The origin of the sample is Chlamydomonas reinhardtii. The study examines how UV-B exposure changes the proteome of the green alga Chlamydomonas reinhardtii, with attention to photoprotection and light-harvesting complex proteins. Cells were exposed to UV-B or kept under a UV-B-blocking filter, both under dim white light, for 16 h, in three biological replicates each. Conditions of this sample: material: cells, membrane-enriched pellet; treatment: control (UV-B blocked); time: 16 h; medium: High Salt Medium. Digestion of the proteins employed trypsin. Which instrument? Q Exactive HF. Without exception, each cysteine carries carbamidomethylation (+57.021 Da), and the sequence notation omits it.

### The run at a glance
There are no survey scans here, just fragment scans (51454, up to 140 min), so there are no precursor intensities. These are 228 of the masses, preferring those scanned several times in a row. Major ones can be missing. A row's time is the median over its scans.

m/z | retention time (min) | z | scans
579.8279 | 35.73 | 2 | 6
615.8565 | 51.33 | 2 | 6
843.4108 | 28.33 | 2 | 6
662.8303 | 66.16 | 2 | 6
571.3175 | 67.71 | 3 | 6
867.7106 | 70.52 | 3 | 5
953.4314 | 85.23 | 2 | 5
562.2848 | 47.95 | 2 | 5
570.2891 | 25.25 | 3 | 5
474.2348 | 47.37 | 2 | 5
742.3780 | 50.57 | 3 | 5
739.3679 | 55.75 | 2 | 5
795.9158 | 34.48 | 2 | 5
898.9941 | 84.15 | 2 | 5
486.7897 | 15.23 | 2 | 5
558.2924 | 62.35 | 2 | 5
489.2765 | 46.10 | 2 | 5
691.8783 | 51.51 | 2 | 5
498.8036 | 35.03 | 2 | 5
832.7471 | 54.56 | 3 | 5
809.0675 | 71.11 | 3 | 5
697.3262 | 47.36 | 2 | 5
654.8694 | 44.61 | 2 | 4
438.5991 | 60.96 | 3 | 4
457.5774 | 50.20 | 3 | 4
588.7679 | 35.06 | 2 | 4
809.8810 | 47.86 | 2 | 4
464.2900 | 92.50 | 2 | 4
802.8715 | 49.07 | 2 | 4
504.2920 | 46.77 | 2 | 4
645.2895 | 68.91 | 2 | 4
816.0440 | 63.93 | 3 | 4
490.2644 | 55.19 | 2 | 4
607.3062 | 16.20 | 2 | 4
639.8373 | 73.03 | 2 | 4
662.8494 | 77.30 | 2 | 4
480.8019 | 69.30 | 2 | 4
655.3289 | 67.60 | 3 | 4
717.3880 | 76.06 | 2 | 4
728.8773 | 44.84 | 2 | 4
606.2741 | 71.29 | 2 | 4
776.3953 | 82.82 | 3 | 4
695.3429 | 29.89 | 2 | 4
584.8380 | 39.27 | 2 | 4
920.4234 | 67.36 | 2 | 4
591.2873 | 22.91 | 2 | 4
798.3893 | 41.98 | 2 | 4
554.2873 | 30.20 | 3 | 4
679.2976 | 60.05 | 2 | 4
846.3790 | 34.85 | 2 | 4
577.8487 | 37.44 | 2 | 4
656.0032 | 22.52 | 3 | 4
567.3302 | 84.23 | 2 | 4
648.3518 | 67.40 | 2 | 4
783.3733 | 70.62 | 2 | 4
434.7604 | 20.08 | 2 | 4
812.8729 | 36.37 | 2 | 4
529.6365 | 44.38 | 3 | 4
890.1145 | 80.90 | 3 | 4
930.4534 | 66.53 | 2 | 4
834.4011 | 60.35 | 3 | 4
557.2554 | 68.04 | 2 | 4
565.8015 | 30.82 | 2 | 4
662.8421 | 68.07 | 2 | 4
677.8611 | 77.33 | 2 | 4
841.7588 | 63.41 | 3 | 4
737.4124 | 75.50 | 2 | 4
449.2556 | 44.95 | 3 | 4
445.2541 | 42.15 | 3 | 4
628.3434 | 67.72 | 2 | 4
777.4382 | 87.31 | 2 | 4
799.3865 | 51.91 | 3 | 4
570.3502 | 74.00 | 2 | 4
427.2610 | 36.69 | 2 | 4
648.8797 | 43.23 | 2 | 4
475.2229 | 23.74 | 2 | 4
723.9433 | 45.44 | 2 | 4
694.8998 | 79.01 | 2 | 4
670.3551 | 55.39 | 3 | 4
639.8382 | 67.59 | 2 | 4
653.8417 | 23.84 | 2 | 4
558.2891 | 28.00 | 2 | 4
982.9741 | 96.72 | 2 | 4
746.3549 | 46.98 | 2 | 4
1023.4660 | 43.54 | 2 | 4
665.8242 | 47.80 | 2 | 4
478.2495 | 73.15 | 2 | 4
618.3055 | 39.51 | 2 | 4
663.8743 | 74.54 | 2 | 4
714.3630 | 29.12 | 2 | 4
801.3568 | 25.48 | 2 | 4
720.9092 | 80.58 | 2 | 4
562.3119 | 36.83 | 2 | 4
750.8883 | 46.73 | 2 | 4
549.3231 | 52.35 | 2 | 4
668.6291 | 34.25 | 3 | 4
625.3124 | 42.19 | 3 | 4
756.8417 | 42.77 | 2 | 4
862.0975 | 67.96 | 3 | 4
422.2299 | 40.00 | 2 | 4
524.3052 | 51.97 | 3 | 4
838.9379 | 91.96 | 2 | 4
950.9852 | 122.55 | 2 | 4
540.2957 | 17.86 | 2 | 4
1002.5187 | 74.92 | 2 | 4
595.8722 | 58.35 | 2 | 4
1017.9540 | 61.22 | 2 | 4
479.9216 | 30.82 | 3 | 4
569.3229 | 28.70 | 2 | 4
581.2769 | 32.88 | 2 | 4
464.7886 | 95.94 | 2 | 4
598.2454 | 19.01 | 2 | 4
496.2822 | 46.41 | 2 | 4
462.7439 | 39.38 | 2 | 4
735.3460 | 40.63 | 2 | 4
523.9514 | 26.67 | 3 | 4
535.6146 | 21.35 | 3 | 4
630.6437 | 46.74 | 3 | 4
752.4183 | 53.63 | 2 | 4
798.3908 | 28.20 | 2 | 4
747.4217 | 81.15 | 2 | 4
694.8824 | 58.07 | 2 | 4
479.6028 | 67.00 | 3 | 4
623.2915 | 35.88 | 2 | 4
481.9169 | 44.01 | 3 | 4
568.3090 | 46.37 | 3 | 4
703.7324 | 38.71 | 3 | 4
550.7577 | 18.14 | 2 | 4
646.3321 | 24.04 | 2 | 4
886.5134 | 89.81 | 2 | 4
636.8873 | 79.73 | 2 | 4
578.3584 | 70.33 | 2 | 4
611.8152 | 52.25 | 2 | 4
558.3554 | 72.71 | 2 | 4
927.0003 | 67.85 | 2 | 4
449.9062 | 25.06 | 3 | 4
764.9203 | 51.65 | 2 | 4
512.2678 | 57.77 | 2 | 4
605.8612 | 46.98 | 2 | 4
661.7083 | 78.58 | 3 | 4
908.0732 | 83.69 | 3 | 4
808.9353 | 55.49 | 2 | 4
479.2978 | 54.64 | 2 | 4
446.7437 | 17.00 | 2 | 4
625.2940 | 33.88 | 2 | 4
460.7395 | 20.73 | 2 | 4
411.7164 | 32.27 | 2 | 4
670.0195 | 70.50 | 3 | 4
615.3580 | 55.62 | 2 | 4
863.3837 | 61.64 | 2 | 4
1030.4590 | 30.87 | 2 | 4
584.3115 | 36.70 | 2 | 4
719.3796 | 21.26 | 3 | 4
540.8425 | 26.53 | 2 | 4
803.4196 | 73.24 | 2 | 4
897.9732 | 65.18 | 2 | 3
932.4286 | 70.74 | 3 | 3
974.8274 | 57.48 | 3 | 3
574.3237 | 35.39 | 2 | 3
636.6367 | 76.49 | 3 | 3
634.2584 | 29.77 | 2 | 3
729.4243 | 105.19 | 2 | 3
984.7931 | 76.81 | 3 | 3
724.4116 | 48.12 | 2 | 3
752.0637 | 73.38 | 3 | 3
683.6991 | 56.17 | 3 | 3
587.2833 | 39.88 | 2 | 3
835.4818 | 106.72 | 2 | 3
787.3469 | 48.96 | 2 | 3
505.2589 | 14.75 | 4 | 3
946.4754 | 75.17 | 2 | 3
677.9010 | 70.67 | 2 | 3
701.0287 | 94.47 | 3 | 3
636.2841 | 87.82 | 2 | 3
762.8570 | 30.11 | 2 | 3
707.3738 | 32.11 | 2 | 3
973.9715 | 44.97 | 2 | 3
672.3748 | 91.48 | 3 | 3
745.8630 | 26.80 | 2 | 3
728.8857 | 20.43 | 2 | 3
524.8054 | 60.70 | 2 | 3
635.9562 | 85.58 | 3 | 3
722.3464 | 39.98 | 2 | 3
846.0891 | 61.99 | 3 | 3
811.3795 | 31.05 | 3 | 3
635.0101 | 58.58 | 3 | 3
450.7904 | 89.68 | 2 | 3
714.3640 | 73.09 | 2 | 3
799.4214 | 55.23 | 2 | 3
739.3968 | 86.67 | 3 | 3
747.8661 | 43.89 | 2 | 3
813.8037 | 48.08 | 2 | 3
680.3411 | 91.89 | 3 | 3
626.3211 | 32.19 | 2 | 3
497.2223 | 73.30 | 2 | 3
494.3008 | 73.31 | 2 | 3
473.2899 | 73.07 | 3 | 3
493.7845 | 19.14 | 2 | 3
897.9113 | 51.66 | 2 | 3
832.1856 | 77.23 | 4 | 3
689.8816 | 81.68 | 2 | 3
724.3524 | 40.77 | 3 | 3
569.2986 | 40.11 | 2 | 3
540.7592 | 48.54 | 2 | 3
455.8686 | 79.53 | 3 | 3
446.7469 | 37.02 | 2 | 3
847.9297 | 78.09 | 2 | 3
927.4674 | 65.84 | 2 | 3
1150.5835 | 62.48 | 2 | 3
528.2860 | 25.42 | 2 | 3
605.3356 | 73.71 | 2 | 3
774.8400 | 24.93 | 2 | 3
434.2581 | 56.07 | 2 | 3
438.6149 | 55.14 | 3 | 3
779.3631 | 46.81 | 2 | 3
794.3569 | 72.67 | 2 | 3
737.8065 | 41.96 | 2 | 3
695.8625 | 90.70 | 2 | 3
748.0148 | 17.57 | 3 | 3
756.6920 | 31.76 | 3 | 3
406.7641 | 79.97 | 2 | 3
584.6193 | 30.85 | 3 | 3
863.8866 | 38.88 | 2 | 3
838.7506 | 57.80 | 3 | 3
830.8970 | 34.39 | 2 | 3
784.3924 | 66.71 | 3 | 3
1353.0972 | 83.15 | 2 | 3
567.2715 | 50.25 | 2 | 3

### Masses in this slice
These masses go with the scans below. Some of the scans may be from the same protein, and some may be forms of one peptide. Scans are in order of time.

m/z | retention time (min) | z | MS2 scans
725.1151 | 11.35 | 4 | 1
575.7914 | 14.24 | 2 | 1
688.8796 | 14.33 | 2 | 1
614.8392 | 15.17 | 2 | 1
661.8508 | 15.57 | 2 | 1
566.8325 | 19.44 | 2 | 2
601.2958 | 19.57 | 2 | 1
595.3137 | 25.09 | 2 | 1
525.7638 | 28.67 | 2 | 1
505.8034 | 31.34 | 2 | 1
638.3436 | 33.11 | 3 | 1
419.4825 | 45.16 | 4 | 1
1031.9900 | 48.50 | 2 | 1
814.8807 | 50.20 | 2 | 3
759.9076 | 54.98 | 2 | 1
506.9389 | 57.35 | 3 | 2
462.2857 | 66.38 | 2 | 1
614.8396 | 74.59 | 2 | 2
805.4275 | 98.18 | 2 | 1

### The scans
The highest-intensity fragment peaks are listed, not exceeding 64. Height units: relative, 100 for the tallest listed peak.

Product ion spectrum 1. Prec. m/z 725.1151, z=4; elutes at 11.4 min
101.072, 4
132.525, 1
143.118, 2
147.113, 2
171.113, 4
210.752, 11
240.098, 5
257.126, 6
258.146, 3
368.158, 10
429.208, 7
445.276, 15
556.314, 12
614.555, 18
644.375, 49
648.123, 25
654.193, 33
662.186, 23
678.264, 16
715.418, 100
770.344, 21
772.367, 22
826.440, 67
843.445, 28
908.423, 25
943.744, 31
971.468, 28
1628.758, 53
Peak labels:
* 147.113 = y1
* 445.276 = y4
* 644.375 = y6
* 715.418 = y7
* 171.113 = b2
* 258.146 = b3
* 556.314 = y5-NH3
* 826.440 = y8-NH3
* 143.118 = a2
* 257.126 = int(QQ)
* 101.072 = imm. Q
Best match: LGSEQLQQHQQHQQQQQQAAQGQLK
Match probability: 90%

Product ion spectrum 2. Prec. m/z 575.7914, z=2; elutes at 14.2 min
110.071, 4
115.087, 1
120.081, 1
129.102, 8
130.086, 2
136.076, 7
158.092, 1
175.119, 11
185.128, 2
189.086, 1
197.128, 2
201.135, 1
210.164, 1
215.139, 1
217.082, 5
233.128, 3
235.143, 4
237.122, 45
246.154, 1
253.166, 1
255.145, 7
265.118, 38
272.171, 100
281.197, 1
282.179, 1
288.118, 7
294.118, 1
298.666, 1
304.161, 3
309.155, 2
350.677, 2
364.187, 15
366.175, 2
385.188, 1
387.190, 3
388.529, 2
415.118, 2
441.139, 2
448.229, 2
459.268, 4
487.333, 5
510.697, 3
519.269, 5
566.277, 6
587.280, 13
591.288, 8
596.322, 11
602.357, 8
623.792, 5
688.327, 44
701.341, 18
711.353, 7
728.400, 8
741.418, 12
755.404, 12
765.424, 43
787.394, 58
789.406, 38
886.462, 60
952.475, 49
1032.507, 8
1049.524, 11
Peak labels:
* 175.119 = y1
* 272.171 = y2
* 587.280 = y5
* 688.327 = y6
* 787.394 = y7
* 886.462 = y8
* 1049.524 = y9
* 265.118 = b2
* 364.187 = b3
* 158.092 = y1-NH3
* 255.145 = y2-NH3
* 1032.507 = y9-NH3
* 237.122 = a2
* 136.076 = imm. Y
Best match: TYVVTAEDPR
Match probability: 99%

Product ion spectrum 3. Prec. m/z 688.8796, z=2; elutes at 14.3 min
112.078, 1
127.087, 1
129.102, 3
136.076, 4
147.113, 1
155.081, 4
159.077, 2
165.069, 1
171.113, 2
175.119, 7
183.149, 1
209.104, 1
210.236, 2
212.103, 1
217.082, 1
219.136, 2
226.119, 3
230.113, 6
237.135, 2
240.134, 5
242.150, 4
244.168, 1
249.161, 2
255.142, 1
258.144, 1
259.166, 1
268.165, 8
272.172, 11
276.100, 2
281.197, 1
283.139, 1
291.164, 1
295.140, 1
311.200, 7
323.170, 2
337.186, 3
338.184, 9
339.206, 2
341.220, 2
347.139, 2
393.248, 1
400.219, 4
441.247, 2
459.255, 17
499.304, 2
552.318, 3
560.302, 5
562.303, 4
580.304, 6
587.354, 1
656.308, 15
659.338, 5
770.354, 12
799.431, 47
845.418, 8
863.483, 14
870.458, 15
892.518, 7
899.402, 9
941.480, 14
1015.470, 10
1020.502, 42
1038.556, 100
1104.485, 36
Peak labels:
* 147.113 = y1
* 291.164 = y3
* 459.255 = y5
* 560.302 = y6
* 799.431 = y9
* 400.219 = y9++
* 870.458 = y10
* 1038.556 = y12
* 155.081 = b2
* 268.165 = b3
* 339.206 = b4
* 129.102 = y1-H2O
* 441.247 = y5-H2O
* 127.087 = a2
* 226.119 = int(PAG)
* 240.134 = int(APA)
* 337.186 = int(PAAP)
Best match: GPLAPAAPAATPAGSK
Match probability: 99%

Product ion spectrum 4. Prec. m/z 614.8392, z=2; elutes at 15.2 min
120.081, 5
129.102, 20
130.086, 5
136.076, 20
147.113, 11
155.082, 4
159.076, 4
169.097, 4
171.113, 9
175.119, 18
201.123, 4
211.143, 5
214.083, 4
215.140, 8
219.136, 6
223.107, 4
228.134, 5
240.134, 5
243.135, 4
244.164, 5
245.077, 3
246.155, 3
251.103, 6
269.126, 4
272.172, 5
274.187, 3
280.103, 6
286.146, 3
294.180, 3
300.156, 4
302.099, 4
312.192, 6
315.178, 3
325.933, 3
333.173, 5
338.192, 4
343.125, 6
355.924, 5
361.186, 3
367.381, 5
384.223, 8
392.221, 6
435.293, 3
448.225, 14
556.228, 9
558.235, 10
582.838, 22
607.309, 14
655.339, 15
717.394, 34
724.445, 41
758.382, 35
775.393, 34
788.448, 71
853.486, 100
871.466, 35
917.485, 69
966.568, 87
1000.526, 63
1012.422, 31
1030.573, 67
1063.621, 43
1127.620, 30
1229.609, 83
Peak labels:
* 147.113 = y1
* 448.225 = y4
* 717.394 = y6
* 788.448 = y7
* 917.485 = y8
* 1030.573 = y9
* 1127.620 = y10
* 312.192 = b3
* 129.102 = y1-H2O
* 130.086 = y1-NH3
* 384.223 = y4-CH4SO
* 724.445 = y7-CH4SO
* 853.486 = y8-CH4SO
* 966.568 = y9-CH4SO
* 1063.621 = y10-CH4SO
* 294.180 = b3-H2O
* 171.113 = a2
* 582.838 = precursor-CH4SO++
Best match: TPLEALRPGM[+15.9949]K
Match probability: 99%

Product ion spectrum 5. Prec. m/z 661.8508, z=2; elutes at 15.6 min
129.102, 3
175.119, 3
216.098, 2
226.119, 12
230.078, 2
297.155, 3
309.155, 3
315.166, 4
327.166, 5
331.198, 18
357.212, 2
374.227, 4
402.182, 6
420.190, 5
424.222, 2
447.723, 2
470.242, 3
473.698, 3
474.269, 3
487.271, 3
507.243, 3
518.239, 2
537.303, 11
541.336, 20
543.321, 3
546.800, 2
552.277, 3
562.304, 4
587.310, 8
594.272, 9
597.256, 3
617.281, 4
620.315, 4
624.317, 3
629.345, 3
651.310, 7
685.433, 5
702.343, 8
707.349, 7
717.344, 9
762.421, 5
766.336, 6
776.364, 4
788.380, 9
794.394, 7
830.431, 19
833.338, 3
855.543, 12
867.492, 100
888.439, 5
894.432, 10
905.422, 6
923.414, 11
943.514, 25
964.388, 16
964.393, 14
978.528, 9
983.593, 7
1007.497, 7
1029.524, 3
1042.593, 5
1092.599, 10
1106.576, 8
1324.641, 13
Peak labels:
* 331.198 = y3
* 541.336 = y5
* 867.492 = y8
* 1092.599 = y10
* 546.800 = y10++
* 129.102 = y1-H2O
* 978.528 = y9-NH3
* 309.155 = int(TPQ-H2O)
* 327.166 = int(TPQ)
* 537.303 = int(PTQPL)
* 552.277 = int(PQPTQ)
Best match: [+42.0106]-STPQPTQPLPSK
Match probability: 90%

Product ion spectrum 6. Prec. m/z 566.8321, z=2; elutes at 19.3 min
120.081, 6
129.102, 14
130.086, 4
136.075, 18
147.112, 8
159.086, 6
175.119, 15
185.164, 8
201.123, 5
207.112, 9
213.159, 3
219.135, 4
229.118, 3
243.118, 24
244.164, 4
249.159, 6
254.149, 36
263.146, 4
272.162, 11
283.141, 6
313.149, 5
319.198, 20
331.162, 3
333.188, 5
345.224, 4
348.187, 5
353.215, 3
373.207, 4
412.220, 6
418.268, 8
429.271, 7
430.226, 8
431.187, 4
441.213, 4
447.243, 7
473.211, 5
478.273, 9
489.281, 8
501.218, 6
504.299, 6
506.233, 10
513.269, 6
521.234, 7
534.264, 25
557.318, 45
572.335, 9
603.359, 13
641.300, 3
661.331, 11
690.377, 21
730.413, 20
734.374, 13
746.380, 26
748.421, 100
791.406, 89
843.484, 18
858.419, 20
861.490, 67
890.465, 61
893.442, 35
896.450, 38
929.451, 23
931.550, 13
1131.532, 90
Peak labels:
* 147.112 = y1
* 319.198 = y3
* 418.268 = y4
* 748.421 = y8
* 861.490 = y9
* 272.162 = b3
* 129.102 = y1-H2O
* 130.086 = y1-NH3
* 201.123 = y2-NH3
* 572.335 = y6-H2O
* 730.413 = y8-H2O
* 843.484 = y9-H2O
* 254.149 = b3-H2O
* 244.164 = a3
* 331.162 = int(GTTA)
* 373.207 = int(LGTT)
Best match: GTILGTTAVTAK
Match probability: 90%

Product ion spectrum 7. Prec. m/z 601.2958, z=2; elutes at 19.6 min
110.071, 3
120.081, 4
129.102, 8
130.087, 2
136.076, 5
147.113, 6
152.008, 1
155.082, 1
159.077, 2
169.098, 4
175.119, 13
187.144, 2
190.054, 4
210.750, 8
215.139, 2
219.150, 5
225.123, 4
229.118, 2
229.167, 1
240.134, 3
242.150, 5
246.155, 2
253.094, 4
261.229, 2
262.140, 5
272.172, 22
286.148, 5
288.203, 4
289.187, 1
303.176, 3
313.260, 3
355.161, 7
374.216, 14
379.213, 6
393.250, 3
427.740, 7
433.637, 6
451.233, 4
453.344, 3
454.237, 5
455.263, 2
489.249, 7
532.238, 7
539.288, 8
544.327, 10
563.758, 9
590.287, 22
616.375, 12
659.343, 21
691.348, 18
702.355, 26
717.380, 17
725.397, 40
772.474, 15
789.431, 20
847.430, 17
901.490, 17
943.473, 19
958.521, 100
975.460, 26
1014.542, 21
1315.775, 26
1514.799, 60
Peak labels:
* 175.119 = y1
* 303.176 = y2
* 374.216 = y3
* 489.249 = y4
* 590.287 = y5
* 847.430 = y8
* 169.098 = b2
* 240.134 = b3
* 355.161 = b4
* 286.148 = y2-NH3
Best match: PAADGSLTDAQR
Match probability: 90%

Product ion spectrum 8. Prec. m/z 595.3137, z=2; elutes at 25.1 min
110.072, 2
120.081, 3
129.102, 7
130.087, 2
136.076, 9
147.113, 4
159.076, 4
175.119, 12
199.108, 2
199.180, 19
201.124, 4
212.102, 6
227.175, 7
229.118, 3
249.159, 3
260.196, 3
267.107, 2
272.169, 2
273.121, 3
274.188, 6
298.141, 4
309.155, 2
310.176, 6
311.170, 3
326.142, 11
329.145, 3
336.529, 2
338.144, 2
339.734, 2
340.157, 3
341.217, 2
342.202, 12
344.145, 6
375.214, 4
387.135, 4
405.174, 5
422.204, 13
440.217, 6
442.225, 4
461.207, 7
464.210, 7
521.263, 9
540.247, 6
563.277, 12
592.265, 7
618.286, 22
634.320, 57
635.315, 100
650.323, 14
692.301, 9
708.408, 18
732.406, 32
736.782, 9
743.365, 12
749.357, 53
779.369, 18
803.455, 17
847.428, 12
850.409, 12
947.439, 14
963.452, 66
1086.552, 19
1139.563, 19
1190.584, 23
Peak labels:
* 147.113 = y1
* 310.176 = y2
* 635.315 = y5
* 749.357 = y6
* 963.452 = y8
* 227.175 = b2
* 342.202 = b3
* 129.102 = y1-H2O
* 130.087 = y1-NH3
* 618.286 = y5-NH3
* 199.180 = a2
* 311.170 = int(VNP)
* 329.145 = int(DVN)
* 136.076 = imm. Y
Best match: LLDVNPNNYK
Match probability: 99%

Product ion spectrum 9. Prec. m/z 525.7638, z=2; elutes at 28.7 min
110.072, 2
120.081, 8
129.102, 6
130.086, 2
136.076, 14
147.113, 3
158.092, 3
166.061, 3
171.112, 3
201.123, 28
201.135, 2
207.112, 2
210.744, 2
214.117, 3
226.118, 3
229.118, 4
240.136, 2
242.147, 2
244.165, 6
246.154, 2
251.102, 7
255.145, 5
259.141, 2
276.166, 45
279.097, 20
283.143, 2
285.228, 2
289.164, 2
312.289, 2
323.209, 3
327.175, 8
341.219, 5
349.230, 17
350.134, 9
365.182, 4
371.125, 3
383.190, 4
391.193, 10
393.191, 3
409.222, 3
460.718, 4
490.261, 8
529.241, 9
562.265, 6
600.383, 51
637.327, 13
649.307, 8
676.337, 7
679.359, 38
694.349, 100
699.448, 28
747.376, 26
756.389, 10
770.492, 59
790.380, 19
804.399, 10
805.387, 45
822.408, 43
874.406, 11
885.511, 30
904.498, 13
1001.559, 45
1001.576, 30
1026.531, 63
Peak labels:
* 276.166 = y2
* 391.193 = y3
* 490.261 = y4
* 637.327 = y5
* 694.349 = y6
* 822.408 = y7
* 229.118 = b2
* 158.092 = y1-NH3
* 259.141 = y2-NH3
* 676.337 = y6-H2O
* 804.399 = y7-H2O
* 805.387 = y7-NH3
* 201.123 = a2
* 120.081 = imm. F
Best match: DLQGFVDTR
Match probability: 99%

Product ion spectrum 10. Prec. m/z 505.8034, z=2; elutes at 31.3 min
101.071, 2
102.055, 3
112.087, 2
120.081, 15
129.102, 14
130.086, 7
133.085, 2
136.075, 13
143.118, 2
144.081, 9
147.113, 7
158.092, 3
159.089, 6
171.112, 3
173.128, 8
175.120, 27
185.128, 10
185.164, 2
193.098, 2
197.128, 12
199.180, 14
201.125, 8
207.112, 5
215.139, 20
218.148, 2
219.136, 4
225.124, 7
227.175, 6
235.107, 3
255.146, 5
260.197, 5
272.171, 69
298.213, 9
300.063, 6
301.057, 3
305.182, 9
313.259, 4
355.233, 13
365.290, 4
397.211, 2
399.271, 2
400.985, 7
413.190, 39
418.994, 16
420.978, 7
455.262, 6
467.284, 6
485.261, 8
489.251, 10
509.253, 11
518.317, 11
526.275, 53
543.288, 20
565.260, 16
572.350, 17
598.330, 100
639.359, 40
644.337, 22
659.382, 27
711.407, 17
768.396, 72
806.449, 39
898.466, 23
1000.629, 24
Peak labels:
* 175.120 = y1
* 272.171 = y2
* 543.288 = y5
* 227.175 = b2
* 355.233 = b3
* 158.092 = y1-NH3
* 255.146 = y2-NH3
* 199.180 = a2
* 101.071 = imm. Q
* 112.087 = imm. R-NH3
Best match: LLQLVGDPR
Match probability: 55%

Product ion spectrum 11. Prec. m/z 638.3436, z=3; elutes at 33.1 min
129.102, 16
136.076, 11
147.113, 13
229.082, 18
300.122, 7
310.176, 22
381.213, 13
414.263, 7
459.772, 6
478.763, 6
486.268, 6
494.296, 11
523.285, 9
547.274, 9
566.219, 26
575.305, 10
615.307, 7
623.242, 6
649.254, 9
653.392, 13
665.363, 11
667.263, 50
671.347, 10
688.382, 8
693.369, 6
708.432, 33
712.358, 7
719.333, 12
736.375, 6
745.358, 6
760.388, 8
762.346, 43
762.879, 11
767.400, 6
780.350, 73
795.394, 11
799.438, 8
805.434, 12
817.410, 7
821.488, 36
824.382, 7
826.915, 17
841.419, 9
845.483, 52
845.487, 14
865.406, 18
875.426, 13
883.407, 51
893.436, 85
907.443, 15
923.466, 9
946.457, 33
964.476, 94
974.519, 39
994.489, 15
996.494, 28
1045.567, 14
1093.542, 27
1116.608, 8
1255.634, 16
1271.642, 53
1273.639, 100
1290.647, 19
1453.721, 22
Peak labels: nothing assigned
Best match: none found

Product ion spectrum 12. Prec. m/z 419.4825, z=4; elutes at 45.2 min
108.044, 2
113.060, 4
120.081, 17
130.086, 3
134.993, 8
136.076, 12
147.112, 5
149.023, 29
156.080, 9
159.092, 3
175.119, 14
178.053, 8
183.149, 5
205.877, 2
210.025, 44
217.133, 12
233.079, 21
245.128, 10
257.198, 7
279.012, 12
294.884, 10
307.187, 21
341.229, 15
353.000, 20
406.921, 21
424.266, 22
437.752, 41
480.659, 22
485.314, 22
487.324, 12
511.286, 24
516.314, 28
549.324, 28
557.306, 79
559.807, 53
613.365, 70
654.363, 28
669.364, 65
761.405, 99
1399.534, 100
Peak labels:
* 175.119 = y1
* 549.324 = y4
* 761.405 = y6
* 437.752 = y7++
* 511.286 = y8++
* 559.807 = y9++
* 341.229 = b3
* 557.306 = b5
* 654.363 = b6
* 424.266 = b4-H2O
* 217.133 = int(PF-CO)
* 245.128 = int(PF)
* 120.081 = imm. F
Best match: RLATDPFLPDAFRR
Match probability: 99%

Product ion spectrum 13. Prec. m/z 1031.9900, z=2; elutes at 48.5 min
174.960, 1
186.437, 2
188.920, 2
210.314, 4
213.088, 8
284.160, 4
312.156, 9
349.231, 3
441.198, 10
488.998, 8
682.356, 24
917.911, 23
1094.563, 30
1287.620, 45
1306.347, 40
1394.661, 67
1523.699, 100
Peak labels:
* 682.356 = y6
* 1094.563 = y10
* 1394.661 = y13
* 1523.699 = y14
* 441.198 = b4
* 213.088 = int(PD)
* 312.156 = int(PDV)
Best match: DLPDVEGDQANNISTFATR
Match probability: 90%

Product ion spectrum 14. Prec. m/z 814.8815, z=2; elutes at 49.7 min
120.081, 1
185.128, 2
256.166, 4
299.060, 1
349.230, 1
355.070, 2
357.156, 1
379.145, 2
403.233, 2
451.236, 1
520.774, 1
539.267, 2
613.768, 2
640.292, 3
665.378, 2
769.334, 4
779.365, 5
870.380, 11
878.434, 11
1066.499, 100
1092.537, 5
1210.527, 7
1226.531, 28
Peak labels:
* 640.292 = y5
* 769.334 = y6
* 870.380 = y7
* 1066.499 = y9
* 1226.531 = y10
* 613.768 = y10++
* 779.365 = y13++
* 185.128 = b2
* 256.166 = b3
* 403.233 = b4
* 357.156 = int(CPV)
* 379.145 = int(AFC)
* 120.081 = imm. F
Best match: AIAFCPVTECSFAR
Match probability: 99%

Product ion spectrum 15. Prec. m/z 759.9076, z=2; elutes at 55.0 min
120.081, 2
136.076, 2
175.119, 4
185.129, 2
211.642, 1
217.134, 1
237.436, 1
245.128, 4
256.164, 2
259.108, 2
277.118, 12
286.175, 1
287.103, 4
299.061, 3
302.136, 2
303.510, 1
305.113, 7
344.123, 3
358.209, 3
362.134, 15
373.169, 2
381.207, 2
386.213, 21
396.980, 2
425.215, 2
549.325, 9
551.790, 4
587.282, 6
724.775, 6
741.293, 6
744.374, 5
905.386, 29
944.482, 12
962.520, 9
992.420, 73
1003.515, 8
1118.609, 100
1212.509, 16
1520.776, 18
Compared with scan 12, this peptide measures about 156.10 Da lighter. Recurring here: scan 12's y1 and y4. Moved by the same mass: scan 12's b3 to 185.129 (b2 here).
Peak labels:
* 175.119 = y1
* 549.325 = y4
* 381.207 = y6++
* 1118.609 = y9
* 185.129 = b2
* 286.175 = b3
* 744.374 = y6-NH3
* 358.209 = int(PFL)
* 120.081 = imm. F
Best match: LATDPFLPDAFRR
Match probability: 99%

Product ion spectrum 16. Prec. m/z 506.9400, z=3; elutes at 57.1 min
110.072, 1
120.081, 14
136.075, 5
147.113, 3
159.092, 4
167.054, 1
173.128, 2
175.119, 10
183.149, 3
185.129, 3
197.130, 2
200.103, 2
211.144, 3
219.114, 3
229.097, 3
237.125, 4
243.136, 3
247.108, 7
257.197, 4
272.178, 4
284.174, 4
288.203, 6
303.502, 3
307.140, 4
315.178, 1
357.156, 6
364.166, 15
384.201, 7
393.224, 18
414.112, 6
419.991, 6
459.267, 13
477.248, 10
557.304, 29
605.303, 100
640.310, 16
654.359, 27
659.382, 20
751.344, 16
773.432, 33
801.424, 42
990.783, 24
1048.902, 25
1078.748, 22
Compared with scan 12, the neutral mass is about 156.10 Da lighter. Shared peaks include that scan's b5, b6 and y1. Moved by the same mass: scan 12's y4 to 393.224 (y3 here), y6 to 605.303 (y5 here).
Peak labels:
* 175.119 = y1
* 393.224 = y3
* 605.303 = y5
* 557.304 = b5
* 654.359 = b6
* 801.424 = b7
* 773.432 = a7
* 183.149 = int(LP-CO)
* 185.129 = int(LA)
* 211.144 = int(LP)
* 219.114 = int(AF)
* 120.081 = imm. F
Best match: RLATDPFLPDAFR
Match probability: 99%

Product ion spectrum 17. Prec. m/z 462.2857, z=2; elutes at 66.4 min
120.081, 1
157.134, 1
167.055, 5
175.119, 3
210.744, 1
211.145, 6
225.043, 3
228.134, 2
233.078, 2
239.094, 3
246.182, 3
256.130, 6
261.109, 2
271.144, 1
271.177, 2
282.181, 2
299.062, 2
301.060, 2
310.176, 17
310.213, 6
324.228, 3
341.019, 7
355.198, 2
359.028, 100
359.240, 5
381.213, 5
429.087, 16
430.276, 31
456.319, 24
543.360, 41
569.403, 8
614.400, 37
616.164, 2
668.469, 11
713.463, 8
Peak labels:
* 175.119 = y1
* 359.240 = y3
* 430.276 = y4
* 543.360 = y5
* 614.400 = y6
* 713.463 = y7
* 310.176 = b3
* 381.213 = b4
* 271.177 = y2-NH3
* 282.181 = a3
Best match: [-17.0265]-QVVALAALR
Match probability: 99%

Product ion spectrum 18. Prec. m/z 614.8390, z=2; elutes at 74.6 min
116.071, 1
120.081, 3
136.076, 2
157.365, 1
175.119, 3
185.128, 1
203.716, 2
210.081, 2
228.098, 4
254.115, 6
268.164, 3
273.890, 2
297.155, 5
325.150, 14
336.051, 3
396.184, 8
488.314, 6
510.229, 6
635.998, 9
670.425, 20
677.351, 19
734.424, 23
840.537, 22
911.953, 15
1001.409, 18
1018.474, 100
Peak labels:
* 175.119 = y1
* 488.314 = y4
* 734.424 = y6
* 254.115 = b3
* 325.150 = b4
* 396.184 = b5
* 670.425 = y6-CH4SO
* 297.155 = a4
Best match: [-17.0265]-QAAAAVVM[+15.9949]TLVR
Match probability: 99%

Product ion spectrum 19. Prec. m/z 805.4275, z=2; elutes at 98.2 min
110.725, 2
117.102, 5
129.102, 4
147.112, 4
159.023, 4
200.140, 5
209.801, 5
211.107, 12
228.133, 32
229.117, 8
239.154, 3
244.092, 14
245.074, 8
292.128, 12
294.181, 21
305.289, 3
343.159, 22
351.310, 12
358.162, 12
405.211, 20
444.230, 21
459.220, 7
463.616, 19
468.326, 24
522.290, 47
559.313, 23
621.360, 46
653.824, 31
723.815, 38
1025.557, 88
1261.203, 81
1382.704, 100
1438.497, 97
Peak labels:
* 147.112 = y1
* 294.181 = y2
* 522.290 = y4
* 621.360 = y5
* 1025.557 = y8
* 1382.704 = y11
* 228.133 = b2
* 343.159 = b3
* 129.102 = y1-H2O
* 211.107 = b2-NH3
* 200.140 = a2
* 229.117 = int(VE)
* 244.092 = int(QD)
* 245.074 = int(DE)
* 292.128 = int(YQ)
* 358.162 = int(DEL)
* 405.211 = int(LYQ)
Best match: VQDELYQLVEVFK
Match probability: 99%

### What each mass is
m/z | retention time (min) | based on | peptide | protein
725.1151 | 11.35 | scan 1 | LGSEQLQQHQQHQQQQQQAAQGQLK | Glutamine amidotransferase type-2 domain-containing protein (A0A2K3DE63)
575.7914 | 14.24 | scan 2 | TYVVTAEDPR | Glutamine amidotransferase type-2 domain-containing protein (A0A2K3DE63)
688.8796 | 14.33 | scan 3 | GPLAPAAPAATPAGSK | Uncharacterized protein (A0A2K3DM91)
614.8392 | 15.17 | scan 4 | TPLEALRPGM[+15.9949]K | Ribosomal protein S1 homologue (Q70DX8)
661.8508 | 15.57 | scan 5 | [+42.0106]-STPQPTQPLPSK | Uncharacterized protein (A0A2K3DP68)
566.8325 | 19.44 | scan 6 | GTILGTTAVTAK | HST
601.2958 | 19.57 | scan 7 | PAADGSLTDAQR | Uncharacterized protein (A0A2K3DP68)
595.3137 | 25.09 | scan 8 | LLDVNPNNYK | Uncharacterized protein (A0A2K3DP68)
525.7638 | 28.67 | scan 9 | DLQGFVDTR | Uncharacterized protein (A0A2K3DP68)
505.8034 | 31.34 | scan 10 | LLQLVGDPR (uncertain) | Uncharacterized protein (A0A2K3DM91), if the peptide is right
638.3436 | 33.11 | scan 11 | unassigned | -
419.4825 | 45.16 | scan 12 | RLATDPFLPDAFRR | Uncharacterized protein (A8J3U9)
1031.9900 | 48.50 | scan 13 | DLPDVEGDQANNISTFATR | HST
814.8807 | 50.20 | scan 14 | AIAFCPVTECSFAR | Ribosomal protein S1 homologue (Q70DX8)
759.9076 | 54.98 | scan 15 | LATDPFLPDAFRR | Uncharacterized protein (A8J3U9)
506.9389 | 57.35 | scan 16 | RLATDPFLPDAFR | Uncharacterized protein (A8J3U9)
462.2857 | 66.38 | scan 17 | [-17.0265]-QVVALAALR | Uncharacterized protein (A0A2K3DP68)
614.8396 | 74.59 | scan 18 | [-17.0265]-QAAAAVVM[+15.9949]TLVR | TROVE domain-containing protein (A0A2K3CQP7)
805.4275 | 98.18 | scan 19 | VQDELYQLVEVFK | Uncharacterized protein (A8J3U9)

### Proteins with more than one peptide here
- Scans 1 and 2: 2 peptides of Glutamine amidotransferase type-2 domain-containing protein (CHLRE_09g391171v5, A0A2K3DE63). These scans cover residues 288-297 and 350-374 of its 481 residues.
- Scans 4 and 14: 2 peptides of Ribosomal protein S1 homologue (S1, Q70DX8). These scans cover residues 164-177 and 180-190 of its 436 residues.
- Scans 5, 7, 8, 9 and 17: 5 peptides of Uncharacterized protein (CHLRE_06g278225v5, A0A2K3DP68). These scans cover residues 2-13, 137-145, 258-267, 280-291 and 725-733 of its 918 residues.
- Scans 6 and 13: 2 peptides of Homogentisate solanesyltransferase, chloroplastic (HST, A1JHN0). These scans cover residues 89-100 and 266-284 of its 370 residues.
- Scans 12, 15, 16 and 19: 4 peptides of Uncharacterized protein (CHLRE_16g680000v5, A8J3U9). These scans cover residues 73-85 and 92-105 of its 233 residues.